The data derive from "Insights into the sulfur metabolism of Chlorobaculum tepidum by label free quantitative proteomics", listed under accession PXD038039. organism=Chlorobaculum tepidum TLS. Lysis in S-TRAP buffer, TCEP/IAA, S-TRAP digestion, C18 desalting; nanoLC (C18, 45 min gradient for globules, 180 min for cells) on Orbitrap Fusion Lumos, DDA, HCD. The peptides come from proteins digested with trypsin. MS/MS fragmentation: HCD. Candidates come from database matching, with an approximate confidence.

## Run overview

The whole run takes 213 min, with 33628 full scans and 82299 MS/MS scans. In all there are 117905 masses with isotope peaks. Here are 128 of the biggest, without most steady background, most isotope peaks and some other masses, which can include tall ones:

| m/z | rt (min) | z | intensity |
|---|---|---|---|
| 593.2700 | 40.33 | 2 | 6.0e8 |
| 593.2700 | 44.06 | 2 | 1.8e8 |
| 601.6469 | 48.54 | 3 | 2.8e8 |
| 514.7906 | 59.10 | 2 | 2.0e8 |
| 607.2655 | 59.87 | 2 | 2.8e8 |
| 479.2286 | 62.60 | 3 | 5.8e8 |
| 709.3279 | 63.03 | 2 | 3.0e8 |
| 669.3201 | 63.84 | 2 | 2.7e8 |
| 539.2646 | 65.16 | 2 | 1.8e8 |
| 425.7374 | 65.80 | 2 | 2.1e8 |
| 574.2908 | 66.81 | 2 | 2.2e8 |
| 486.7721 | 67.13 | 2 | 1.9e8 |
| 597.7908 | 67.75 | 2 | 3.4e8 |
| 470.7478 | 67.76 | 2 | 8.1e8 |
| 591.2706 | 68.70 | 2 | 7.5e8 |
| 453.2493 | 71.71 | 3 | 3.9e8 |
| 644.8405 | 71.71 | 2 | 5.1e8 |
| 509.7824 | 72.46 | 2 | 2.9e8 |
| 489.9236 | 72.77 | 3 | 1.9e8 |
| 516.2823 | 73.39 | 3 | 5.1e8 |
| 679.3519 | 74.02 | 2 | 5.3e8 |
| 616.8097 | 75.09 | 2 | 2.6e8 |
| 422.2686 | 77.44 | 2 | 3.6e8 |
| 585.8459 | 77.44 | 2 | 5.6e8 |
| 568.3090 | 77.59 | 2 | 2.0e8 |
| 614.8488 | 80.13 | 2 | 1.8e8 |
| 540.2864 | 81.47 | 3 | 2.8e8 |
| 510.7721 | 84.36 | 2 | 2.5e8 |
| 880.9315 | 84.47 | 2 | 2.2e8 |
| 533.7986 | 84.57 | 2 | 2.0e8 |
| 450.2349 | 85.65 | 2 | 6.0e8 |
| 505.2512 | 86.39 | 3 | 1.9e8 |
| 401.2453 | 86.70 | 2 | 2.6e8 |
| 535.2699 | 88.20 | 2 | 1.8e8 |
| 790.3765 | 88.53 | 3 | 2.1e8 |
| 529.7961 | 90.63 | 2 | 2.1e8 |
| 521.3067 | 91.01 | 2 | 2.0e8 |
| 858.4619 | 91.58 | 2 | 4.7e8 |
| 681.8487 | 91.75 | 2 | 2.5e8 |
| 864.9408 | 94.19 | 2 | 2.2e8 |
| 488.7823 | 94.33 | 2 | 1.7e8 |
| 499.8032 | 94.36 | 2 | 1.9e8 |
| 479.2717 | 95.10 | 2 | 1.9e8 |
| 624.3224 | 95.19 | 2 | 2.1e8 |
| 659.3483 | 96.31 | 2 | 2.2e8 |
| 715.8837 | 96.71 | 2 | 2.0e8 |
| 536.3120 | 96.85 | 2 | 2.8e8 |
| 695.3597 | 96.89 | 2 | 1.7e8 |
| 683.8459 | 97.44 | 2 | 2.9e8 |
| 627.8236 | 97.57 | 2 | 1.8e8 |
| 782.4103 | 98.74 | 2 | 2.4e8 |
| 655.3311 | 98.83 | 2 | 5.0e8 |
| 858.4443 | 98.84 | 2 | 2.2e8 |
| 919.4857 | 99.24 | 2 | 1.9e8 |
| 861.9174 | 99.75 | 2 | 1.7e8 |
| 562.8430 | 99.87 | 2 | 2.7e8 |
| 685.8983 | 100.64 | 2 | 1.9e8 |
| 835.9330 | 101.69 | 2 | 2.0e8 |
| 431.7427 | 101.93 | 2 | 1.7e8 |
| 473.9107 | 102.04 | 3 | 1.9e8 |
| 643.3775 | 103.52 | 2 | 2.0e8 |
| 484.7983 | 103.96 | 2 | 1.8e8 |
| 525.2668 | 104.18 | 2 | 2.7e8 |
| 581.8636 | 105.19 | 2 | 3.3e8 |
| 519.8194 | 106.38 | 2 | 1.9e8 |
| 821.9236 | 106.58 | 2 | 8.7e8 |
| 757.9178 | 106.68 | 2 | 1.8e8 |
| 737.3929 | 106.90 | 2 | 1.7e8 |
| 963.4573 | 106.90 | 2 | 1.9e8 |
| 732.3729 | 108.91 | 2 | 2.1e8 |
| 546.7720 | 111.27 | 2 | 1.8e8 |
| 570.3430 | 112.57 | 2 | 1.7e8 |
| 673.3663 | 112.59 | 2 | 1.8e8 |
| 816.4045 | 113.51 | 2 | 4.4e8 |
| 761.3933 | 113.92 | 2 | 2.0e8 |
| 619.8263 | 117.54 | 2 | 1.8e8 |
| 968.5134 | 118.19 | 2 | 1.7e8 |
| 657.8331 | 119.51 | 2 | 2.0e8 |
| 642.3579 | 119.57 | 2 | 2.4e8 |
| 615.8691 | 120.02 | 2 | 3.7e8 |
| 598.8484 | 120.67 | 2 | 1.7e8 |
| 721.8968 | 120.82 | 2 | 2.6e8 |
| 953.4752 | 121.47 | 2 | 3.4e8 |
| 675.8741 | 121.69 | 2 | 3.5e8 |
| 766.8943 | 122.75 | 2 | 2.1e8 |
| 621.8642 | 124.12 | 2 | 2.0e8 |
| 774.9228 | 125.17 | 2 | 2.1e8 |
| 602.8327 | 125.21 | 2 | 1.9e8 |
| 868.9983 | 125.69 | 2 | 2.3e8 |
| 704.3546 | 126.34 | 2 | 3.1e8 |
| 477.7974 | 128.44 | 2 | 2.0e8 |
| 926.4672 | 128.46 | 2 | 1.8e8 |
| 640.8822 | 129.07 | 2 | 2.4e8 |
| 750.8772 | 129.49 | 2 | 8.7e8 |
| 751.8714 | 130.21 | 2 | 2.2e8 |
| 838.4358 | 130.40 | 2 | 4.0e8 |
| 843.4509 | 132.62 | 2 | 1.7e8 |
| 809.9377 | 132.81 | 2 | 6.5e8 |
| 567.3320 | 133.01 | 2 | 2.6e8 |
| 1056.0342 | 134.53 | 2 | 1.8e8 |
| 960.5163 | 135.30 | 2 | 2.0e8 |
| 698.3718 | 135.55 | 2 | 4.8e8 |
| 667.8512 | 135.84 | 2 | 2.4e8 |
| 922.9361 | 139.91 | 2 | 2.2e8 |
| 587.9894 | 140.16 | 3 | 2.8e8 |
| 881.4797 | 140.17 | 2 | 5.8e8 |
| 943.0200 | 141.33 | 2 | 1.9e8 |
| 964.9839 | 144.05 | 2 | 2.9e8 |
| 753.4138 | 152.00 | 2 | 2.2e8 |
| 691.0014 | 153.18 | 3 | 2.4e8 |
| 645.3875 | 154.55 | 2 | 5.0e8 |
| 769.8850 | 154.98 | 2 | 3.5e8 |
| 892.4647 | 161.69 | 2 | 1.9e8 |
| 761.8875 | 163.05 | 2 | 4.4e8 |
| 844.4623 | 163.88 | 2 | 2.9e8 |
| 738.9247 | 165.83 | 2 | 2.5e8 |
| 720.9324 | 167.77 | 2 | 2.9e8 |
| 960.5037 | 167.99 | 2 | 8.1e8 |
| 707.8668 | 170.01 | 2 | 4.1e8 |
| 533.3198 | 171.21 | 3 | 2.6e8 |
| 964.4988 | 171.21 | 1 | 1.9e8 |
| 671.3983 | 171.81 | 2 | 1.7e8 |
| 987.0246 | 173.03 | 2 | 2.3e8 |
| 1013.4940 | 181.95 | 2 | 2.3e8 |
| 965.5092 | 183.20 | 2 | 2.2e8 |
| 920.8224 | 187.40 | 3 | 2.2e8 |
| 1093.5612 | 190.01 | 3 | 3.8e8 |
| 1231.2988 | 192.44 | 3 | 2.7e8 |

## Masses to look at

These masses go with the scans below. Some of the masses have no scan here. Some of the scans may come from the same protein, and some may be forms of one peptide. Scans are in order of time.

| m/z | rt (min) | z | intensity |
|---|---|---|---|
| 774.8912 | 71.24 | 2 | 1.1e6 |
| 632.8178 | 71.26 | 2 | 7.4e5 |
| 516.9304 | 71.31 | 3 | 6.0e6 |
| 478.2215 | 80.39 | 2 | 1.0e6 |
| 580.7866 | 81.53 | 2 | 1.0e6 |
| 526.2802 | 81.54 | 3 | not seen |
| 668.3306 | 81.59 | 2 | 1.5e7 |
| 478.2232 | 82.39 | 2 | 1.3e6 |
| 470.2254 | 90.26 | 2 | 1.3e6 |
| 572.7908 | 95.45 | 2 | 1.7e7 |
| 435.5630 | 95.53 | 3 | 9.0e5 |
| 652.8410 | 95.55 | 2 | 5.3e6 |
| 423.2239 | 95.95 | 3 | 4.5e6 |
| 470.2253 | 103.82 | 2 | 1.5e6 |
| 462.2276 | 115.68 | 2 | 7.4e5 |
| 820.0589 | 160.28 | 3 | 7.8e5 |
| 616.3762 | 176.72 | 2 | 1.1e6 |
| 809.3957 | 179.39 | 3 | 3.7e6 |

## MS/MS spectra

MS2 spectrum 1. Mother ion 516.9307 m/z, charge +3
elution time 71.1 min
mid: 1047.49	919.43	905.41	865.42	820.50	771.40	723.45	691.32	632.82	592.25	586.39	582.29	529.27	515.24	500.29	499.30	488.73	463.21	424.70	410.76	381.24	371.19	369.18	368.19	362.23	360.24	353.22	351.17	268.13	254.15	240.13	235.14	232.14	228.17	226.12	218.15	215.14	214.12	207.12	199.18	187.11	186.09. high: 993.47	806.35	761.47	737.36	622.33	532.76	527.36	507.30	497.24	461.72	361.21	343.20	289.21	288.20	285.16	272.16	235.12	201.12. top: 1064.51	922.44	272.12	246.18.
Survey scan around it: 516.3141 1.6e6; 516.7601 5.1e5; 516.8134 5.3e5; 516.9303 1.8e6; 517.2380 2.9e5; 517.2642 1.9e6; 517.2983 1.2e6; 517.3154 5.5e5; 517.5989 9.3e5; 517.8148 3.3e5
Labelled peaks: 232.14: y2 +GR, 360.24: y3 +K, 507.30: y4 +F, 622.33: y5 +D, 737.36: y6 +D, 369.18: y6²⁺, 865.42: y7 +Q, 922.44: y8 +G, 461.72: y8²⁺, 993.47: y9 +A, 497.24: y9²⁺, 1064.51: y10 +A, 532.76: y10²⁺, 582.29: y11²⁺ +V, 632.82: y12²⁺ +T, 285.16: b3 +NGI, 424.70: y7-NH3²⁺, 905.41: y8-NH3, 488.73: y9-NH3²⁺, 1047.49: y10-NH3, 268.13: b3-NH3, 368.19: b4-H2O, 186.09: internal-GQ, 201.12: internal-TV, 215.14: internal-IT, 254.15: internal-GIT-H2O, 272.16: internal-GIT, 343.20: internal-TVAA
Best match: NGITVAAGQDDFKGR, 99%

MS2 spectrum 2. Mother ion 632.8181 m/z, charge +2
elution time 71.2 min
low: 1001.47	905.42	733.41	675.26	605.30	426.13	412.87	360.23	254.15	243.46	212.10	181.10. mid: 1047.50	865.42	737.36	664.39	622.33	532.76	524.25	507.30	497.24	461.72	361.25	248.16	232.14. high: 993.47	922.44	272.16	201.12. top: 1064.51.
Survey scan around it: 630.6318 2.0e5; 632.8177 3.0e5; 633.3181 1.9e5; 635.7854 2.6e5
Compared with scan 1, the neutral mass is about 284.15 Da lighter. Recurring here: that scan's y6, y7, y8, y8²⁺, y9, y9²⁺, y10 and y10²⁺.
Labelled peaks: 232.14: y2 +GR, 360.23: y3 +K, 507.30: y4 +F, 622.33: y5 +D, 737.36: y6 +D, 865.42: y7 +Q, 922.44: y8 +G, 461.72: y8²⁺, 993.47: y9 +A, 497.24: y9²⁺, 1064.51: y10 +A, 532.76: y10²⁺, 201.12: b2 +TV, 272.16: b3 +A, 524.25: y10-NH3²⁺, 254.15: b3-H2O
Best match: TVAAGQDDFKGR, 99%

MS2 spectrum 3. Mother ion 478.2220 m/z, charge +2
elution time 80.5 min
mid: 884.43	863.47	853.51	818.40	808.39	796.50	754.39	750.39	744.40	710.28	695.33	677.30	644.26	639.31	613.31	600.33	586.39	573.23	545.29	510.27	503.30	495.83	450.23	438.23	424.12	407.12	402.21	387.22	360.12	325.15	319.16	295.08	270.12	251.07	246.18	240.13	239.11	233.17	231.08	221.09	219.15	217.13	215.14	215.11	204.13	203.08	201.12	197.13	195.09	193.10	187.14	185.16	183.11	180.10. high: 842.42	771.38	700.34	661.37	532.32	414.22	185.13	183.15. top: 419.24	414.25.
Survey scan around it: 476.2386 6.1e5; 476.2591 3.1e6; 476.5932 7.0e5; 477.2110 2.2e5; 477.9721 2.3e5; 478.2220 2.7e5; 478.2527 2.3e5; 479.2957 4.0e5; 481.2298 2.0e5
Labelled peaks: 419.24: y3 +PFR, 532.32: y4 +I, 661.37: y5 +E, 295.08: b2 +M(ox)M(ox), 424.12: b3 +E, 402.21: y3-NH3, 744.40: y6-CH4SO, 231.08: b2-CH4SO, 360.12: b3-CH4SO
Best match: M(ox)M(ox)EIPFR, 99%

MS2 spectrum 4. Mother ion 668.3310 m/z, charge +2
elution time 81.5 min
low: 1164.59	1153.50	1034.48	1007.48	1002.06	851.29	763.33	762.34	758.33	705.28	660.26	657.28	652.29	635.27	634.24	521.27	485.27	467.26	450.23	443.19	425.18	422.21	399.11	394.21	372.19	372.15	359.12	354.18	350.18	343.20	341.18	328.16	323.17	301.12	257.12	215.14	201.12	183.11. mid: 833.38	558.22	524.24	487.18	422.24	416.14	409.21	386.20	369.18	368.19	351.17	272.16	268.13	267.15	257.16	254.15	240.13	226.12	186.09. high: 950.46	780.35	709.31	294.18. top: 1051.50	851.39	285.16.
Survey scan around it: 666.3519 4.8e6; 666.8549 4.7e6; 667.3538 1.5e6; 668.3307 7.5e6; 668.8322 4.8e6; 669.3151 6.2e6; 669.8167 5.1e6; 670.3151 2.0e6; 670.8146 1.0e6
Compared with scan 1, the neutral mass is about 213.12 Da lighter. The peaks in common include scan 1's b3. Shifted by that mass: scan 1's y4 to 294.18 (y2 here), y5 to 409.21 (y3 here), y6 to 524.24 (y4 here), y7 to 652.29 (y5 here), y8 to 709.31 (y6 here).
Labelled peaks: 294.18: y2 +FK, 409.21: y3 +D, 524.24: y4 +D, 652.29: y5 +Q, 709.31: y6 +G, 780.35: y7 +A, 851.39: y8 +A, 950.46: y9 +V, 1051.50: y10 +T, 1164.59: y11 +I, 285.16: b3 +NGI, 386.20: b4 +T, 485.27: b5 +V, 635.27: y5-NH3, 762.34: y7-H2O, 763.33: y7-NH3, 833.38: y8-H2O, 1034.48: y10-NH3, 267.15: b3-H2O, 268.13: b3-NH3, 368.19: b4-H2O, 369.18: b4-NH3, 467.26: b5-H2O, 257.16: a3, 183.11: internal-TV-H2O, 186.09: internal-GQ, 201.12: internal-TV, 215.14: internal-IT, 254.15: internal-GIT-H2O, 257.12: internal-AGQ, 272.16: internal-GIT, 301.12: internal-GQD, 328.16: internal-AAGQ, 343.20: internal-TVAA, 359.12: internal-QDD, 372.15: internal-AGQD, 416.14: internal-GQDD
Best match: NGITVAAGQDDFK, 99%

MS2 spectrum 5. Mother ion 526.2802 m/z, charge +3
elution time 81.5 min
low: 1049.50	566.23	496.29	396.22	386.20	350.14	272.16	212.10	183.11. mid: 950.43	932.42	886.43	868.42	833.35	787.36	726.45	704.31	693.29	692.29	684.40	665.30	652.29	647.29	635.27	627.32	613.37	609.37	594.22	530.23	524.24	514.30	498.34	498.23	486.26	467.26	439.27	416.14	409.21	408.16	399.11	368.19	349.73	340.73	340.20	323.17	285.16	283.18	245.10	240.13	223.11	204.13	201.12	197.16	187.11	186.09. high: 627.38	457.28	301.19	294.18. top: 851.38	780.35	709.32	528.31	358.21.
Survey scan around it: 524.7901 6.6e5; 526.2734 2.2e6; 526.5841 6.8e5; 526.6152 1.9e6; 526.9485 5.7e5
Relative to scan 4, the neutral mass is about 241.17 Da heavier. The peaks in common include that scan's y2, y3, y4, y5, y6, y7 and y8. Shifted by that mass: that scan's b4 to 627.38 (b6 here), b5 to 726.45 (b7 here).
Labelled peaks: 294.18: y2 +FK, 409.21: y3 +D, 524.24: y4 +D, 652.29: y5 +Q, 709.32: y6 +G, 780.35: y7 +A, 851.38: y8 +A, 627.38: b6, 726.45: b7 +V, 635.27: y5-NH3, 692.29: y6-NH3, 396.22: b4-NH3, 609.37: b6-H2O, 272.16: internal-GIT, 285.16: internal-NGI, 386.20: internal-NGIT, 416.14: internal-GQDD
Best match: IKNGITVAAGQDDFK, 95%
Probable co-eluting peptide: EKPM(ox)YGEVVAVGPGK (3+), giving 204.13: y2, 301.19: y3, 358.21: y4, 457.28: y5, 528.31: y6, 665.30: b5, 950.43: b8, 1049.50: b9

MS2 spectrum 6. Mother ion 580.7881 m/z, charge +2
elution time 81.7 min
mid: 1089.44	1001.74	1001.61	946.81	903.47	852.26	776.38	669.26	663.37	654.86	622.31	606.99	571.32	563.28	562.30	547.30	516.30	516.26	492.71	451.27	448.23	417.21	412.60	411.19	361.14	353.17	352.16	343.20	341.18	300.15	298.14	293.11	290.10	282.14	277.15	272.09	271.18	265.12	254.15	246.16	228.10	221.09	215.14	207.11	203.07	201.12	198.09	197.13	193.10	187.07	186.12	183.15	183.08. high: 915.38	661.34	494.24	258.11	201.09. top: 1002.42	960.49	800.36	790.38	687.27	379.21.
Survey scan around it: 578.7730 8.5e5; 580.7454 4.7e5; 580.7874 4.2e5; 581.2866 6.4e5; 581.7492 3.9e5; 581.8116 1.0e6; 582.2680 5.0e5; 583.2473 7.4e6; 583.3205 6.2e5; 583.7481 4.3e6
Labelled peaks: 246.16: y2 +AR, 448.23: y3 +W(ox), 547.30: y4 +V, 661.34: y5 +N, 790.38: y6 +E, 903.47: y7 +I, 960.49: y8 +G, 201.09: b2 +AE, 258.11: b3 +G, 183.08: b2-H2O, 282.14: internal-EGI-H2O, 300.15: internal-EGI
Best match: AEGIENVW(ox)AR, 90%

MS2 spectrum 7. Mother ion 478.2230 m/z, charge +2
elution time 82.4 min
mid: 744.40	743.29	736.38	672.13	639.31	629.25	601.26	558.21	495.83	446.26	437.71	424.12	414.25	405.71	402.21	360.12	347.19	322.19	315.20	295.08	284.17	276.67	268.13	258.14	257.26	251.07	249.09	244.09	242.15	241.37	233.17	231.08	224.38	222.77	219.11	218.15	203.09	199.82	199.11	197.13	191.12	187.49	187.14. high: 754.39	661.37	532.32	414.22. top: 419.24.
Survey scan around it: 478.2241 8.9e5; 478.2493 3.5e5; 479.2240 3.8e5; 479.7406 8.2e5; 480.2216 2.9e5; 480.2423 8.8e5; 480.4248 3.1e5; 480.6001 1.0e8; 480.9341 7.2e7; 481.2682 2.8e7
The same precursor as scan 3, but 2 min later. Recurring here: scan 3's b2, b3, y3, y4 and y5.
Labelled peaks: 322.19: y2 +FR, 419.24: y3 +P, 532.32: y4 +I, 661.37: y5 +E, 295.08: b2 +M(ox)M(ox), 424.12: b3 +E, 402.21: y3-NH3, 744.40: y6-CH4SO, 231.08: b2-CH4SO, 360.12: b3-CH4SO
Best match: M(ox)M(ox)EIPFR, 99%

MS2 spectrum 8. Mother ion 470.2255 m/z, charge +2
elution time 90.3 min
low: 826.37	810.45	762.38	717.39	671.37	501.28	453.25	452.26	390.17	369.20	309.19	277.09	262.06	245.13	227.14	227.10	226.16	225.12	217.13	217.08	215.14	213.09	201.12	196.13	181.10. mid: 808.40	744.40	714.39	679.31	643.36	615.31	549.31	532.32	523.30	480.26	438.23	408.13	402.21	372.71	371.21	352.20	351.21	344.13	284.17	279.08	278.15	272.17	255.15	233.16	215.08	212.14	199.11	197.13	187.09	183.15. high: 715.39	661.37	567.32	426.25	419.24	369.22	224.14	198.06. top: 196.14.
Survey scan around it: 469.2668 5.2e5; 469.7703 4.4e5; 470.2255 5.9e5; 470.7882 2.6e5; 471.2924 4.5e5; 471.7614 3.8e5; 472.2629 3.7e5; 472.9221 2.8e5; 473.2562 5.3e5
Compared with scan 3, this peptide measures about 15.99 Da lighter. Recurring here: that scan's y3, y4 and y5. Moved by the same mass: scan 3's b2 to 279.08, b3 to 408.13.
Labelled peaks: 419.24: y3 +PFR, 532.32: y4 +I, 661.37: y5 +E, 808.40: y6 +M(ox), 279.08: b2 +MM(ox), 408.13: b3 +E, 402.21: y3-NH3, 643.36: y5-H2O, 744.40: y6-CH4SO, 215.08: b2-CH4SO, 344.13: b3-CH4SO, 438.23: precursor-CH4SO²⁺
Best match: MM(ox)EIPFR, 95%

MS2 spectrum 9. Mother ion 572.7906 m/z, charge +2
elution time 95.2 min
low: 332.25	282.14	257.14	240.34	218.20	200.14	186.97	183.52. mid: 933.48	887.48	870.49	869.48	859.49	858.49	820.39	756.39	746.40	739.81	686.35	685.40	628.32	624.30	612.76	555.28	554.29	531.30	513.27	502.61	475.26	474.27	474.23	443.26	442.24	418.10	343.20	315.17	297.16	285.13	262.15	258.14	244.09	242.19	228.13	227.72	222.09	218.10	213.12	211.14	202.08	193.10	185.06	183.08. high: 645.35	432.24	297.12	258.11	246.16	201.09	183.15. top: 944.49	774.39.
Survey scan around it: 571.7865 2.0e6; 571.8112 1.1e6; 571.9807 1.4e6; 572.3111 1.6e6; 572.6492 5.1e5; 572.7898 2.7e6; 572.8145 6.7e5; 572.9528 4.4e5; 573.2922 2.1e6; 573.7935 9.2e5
Compared with scan 6, the neutral mass is about 15.99 Da lighter. Recurring here: that scan's b2, b3 and y2. Shifted by that mass: scan 6's y3 to 432.24, y4 to 531.30, y5 to 645.35, y6 to 774.39, y7 to 887.48.
Labelled peaks: 246.16: y2 +AR, 432.24: y3 +W, 531.30: y4 +V, 645.35: y5 +N, 774.39: y6 +E, 887.48: y7 +I, 944.49: y8 +G, 201.09: b2 +AE, 258.11: b3 +G, 628.32: y5-NH3, 183.08: b2-H2O, 244.09: internal-EN
Best match: AEGIENVWAR, 99%

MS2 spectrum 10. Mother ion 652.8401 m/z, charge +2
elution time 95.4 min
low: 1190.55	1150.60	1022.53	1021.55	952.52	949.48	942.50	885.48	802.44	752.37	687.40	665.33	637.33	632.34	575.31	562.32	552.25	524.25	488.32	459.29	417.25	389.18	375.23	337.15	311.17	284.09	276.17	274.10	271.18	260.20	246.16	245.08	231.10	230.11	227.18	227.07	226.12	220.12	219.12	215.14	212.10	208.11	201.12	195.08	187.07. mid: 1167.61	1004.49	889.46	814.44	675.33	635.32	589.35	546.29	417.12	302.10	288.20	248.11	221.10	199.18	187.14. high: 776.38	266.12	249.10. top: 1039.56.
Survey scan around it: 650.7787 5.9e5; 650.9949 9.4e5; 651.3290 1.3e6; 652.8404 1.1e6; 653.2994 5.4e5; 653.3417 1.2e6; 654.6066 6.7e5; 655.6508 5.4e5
Labelled peaks: 288.20: y2 +LR, 375.23: y3 +S, 488.32: y4 +L, 814.44: y6 +YY, 942.50: y7 +Q, 1039.56: y8 +P, 1167.61: y9 +Q, 266.12: b2 +HQ, 271.18: y2-NH3, 1021.55: y8-H2O, 1022.53: y8-NH3, 575.31: y9-H2O²⁺, 248.11: b2-H2O, 249.10: b2-NH3, 201.12: internal-LS, 226.12: internal-QP, 389.18: internal-PQY, 552.25: internal-PQYY, 665.33: internal-PQYYL, 752.37: internal-PQYYLS
Best match: HQPQYYLSLR, 99%

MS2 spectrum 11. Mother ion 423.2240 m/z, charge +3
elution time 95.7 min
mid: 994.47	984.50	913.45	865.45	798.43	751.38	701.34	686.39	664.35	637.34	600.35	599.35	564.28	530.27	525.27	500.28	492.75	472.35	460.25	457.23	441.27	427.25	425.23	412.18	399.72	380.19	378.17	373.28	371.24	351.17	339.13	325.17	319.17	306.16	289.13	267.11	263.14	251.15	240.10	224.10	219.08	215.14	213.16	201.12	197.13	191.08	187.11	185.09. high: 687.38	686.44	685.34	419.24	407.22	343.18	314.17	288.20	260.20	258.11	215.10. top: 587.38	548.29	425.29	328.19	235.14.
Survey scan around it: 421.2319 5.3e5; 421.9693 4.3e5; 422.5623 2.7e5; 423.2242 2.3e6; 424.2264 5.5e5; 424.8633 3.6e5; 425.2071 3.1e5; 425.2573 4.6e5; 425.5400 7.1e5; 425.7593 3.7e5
Labelled peaks: no ion series assigned
Best match: unidentified

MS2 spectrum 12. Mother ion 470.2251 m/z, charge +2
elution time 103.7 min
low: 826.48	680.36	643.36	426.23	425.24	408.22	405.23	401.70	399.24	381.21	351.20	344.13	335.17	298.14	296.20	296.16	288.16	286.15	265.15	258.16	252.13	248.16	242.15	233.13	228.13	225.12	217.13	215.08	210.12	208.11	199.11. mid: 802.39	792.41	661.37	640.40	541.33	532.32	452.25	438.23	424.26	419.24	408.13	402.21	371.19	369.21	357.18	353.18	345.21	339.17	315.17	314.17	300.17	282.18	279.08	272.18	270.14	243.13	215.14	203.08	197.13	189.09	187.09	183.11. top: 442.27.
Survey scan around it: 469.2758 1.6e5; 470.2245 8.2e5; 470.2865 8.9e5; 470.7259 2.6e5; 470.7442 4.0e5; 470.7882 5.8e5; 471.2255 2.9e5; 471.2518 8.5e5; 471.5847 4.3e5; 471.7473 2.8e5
Same precursor as scan 8, but 13 min later. A modification may sit on another residue here, which would move the fragments between the two sites. Recurring here: scan 8's b2, b3, y3, y4 and y5.
Labelled peaks: 419.24: y3 +PFR, 532.32: y4 +I, 661.37: y5 +E, 792.41: y6 +M, 279.08: b2 +M(ox)M, 408.13: b3 +E, 402.21: y3-NH3, 643.36: y5-H2O, 215.08: b2-CH4SO, 344.13: b3-CH4SO, 438.23: precursor-CH4SO²⁺
Best match: M(ox)MEIPFR, 95%
Probable co-eluting peptide: LWVVPPTK (2+), giving 248.16: y2, 300.17: b2, 345.21: y3, 399.24: b3, 442.27: y4, 541.33: y5, 640.40: y6, 826.48: y7

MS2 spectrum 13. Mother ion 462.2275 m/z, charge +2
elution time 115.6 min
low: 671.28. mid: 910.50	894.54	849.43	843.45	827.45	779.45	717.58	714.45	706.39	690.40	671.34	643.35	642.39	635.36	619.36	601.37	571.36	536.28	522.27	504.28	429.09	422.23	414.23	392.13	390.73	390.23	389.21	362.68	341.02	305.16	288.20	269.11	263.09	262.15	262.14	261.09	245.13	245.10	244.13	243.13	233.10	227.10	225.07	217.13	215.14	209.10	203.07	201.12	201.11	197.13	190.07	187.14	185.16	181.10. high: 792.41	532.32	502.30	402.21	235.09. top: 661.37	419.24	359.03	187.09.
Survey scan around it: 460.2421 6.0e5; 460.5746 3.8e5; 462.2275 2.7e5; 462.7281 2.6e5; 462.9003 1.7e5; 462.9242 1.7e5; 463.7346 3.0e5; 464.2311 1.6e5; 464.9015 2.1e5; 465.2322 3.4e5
Compared with scan 12, the neutral mass is about 16.00 Da lighter. Recurring here: scan 12's y3, y4, y5 and y6. Shifted by that mass: scan 12's b2 to 263.09, b3 to 392.13.
Labelled peaks: 419.24: y3 +PFR, 532.32: y4 +I, 661.37: y5 +E, 792.41: y6 +M, 263.09: b2 +MM, 392.13: b3 +E, 305.16: y2-NH3, 402.21: y3-NH3, 643.35: y5-H2O, 235.09: a2
Best match: MMEIPFR, 99%
Probable co-eluting peptide: NWKPM(ox)IVIVDR (3+), giving 389.21: y3, 502.30: y4, 601.37: y5, 714.45: y6

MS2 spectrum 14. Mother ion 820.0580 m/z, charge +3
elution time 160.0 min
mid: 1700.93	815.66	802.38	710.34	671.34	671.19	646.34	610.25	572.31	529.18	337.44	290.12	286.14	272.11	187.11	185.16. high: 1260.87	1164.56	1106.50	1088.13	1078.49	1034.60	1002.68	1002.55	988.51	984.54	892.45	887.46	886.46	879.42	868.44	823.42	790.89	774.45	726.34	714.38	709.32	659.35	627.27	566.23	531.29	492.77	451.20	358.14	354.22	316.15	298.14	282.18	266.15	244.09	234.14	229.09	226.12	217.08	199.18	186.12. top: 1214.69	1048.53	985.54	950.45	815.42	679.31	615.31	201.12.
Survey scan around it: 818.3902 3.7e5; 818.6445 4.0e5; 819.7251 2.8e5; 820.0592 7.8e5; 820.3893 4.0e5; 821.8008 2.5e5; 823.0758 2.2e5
Labelled peaks: 451.20: y3 +EM(ox)R, 566.23: y4 +D, 679.31: y5 +L, 879.42: y7 +TV, 950.45: y8 +A, 229.09: b2 +NN, 358.14: b3 +E, 615.31: y5-CH4SO, 714.38: y6-CH4SO, 815.42: y7-CH4SO, 886.46: y8-CH4SO, 1164.56: y10-CH4SO, 627.27: b6-H2O, 726.34: b7-H2O, 887.46: y8-CH4SO+i
Best match: NNESVTVVTDVADYATVLDEM(ox)R picked at isotope +1, 90%

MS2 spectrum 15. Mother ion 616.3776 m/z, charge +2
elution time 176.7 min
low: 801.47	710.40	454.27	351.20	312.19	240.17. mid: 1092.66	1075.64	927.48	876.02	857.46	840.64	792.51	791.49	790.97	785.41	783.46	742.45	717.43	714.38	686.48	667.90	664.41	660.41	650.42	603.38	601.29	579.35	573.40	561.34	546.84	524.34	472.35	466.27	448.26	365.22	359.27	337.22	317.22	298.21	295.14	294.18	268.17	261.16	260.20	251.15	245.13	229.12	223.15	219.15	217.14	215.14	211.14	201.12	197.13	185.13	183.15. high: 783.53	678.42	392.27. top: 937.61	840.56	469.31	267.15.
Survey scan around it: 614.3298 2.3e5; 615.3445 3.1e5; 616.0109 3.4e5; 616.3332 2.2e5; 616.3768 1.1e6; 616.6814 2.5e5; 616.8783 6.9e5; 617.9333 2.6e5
Labelled peaks: 260.20: y2 +LK, 359.27: y3 +V, 472.35: y4 +L, 573.40: y5 +T, 686.48: y6 +L, 783.53: y7 +P, 392.27: y7²⁺, 840.56: y8 +G, 937.61: y9 +P, 469.31: y9²⁺, 295.14: b2 +FF, 267.15: a2, 183.15: internal-PL-CO, 197.13: internal-LT-H2O, 211.14: internal-PL, 215.14: internal-LT, 245.13: internal-FP, 268.17: internal-GPL, 294.18: internal-PLT-H2O, 312.19: internal-PLT, 365.22: internal-PGPL, 466.27: internal-PGPLT, 524.34: internal-PLTLV, 579.35: internal-PGPLTL
Best match: FFPGPLTLVLK, 99%

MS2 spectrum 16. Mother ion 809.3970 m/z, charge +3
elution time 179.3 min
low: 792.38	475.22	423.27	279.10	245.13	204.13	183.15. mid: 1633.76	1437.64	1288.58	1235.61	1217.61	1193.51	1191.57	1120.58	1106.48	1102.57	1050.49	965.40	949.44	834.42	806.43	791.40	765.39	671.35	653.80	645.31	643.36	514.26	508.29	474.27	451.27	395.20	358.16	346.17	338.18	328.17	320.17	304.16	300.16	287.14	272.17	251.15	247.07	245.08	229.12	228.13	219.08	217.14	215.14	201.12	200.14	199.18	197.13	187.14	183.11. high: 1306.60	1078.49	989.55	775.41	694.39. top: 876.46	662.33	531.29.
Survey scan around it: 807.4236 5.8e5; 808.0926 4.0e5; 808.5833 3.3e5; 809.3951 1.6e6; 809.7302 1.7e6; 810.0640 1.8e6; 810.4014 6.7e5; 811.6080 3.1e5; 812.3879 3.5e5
Labelled peaks: 304.16: y2 +ER, 474.27: y4 +GL, 531.29: y5 +G, 662.33: y6 +M, 775.41: y7 +L, 876.46: y8 +T, 989.55: y9 +L, 1120.58: y10 +M, 1235.61: y11 +D, 201.12: b2 +IS, 338.18: b3 +H, 451.27: b4 +L, 508.29: b5 +G, 671.35: b6 +Y, 834.42: b7 +Y, 949.44: b8 +D, 475.22: b8²⁺, 1078.49: b9 +E, 1191.57: b10 +L, 1306.60: b11 +D, 653.80: b11²⁺, 1437.64: b12 +M, 287.14: y2-NH3, 514.26: y5-NH3, 645.31: y6-NH3, 1102.57: y10-H2O, 1217.61: y11-H2O, 183.11: b2-H2O, 320.17: b3-H2O, 1288.58: b11-H2O, 1633.76: b14-H2O, 423.27: a4, 643.36: a6, 1050.49: a9, 187.14: internal-LT-CO, 197.13: internal-LT-H2O, 215.14: internal-LT, 217.14: internal-ML-CO, 219.08: internal-DM-CO, 228.13: internal-GGL, 229.12: internal-LD, 245.08: internal-DE, 245.13: internal-ML, 247.07: internal-DM, 251.15: internal-HL, 279.10: internal-YD, 300.16: internal-GLE, 358.16: internal-DEL, 395.20: internal-SHLG
Best match: ISHLGYYDELDMLTLMGGLER, 99%

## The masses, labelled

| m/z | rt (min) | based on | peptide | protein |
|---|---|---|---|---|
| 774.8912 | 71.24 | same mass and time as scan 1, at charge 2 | NGITVAAGQDDFKGR | Aminotransferase, class V (Q8KG98) |
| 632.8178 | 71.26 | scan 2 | TVAAGQDDFKGR | Aminotransferase, class V (Q8KG98) |
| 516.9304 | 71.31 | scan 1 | NGITVAAGQDDFKGR | Aminotransferase, class V (Q8KG98) |
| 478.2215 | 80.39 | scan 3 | M(ox)M(ox)EIPFR | Aminotransferase, class V (Q8KG98) |
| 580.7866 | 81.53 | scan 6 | AEGIENVW(ox)AR | Aminotransferase, class V (Q8KG98) |
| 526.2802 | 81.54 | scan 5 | IKNGITVAAGQDDFK | Aminotransferase, class V (Q8KG98) |
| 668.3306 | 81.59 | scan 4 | NGITVAAGQDDFK | Aminotransferase, class V (Q8KG98) |
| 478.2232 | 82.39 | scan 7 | M(ox)M(ox)EIPFR | Aminotransferase, class V (Q8KG98) |
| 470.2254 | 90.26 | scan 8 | MM(ox)EIPFR | Aminotransferase, class V (Q8KG98) |
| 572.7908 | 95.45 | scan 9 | AEGIENVWAR | Aminotransferase, class V (Q8KG98) |
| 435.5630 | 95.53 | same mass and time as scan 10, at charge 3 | HQPQYYLSLR | Aminotransferase, class V (Q8KG98) |
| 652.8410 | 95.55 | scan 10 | HQPQYYLSLR | Aminotransferase, class V (Q8KG98) |
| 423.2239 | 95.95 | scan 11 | no label | - |
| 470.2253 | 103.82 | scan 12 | M(ox)MEIPFR | Aminotransferase, class V (Q8KG98) |
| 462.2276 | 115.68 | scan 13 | MMEIPFR | Aminotransferase, class V (Q8KG98) |
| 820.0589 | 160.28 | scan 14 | NNESVTVVTDVADYATVLDEM(ox)R picked at isotope +1 | purH |
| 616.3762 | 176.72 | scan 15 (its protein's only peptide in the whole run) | FFPGPLTLVLK | Threonylcarbamoyl-AMP synthase (Q8KBR8) (rests on one peptide) |
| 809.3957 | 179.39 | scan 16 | ISHLGYYDELDMLTLMGGLER | Aminotransferase, class V (Q8KG98) |

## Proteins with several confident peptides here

- Scans 1, 2, 3, 4, 5, 6, 7, 8, 9, 10, 12, 13 and 16: 8 peptides of Aminotransferase, class V (CT0070, Q8KG98). These scans cover residues 216-225, 257-266, 314-330, 334-354 and 358-364 of its 379 residues.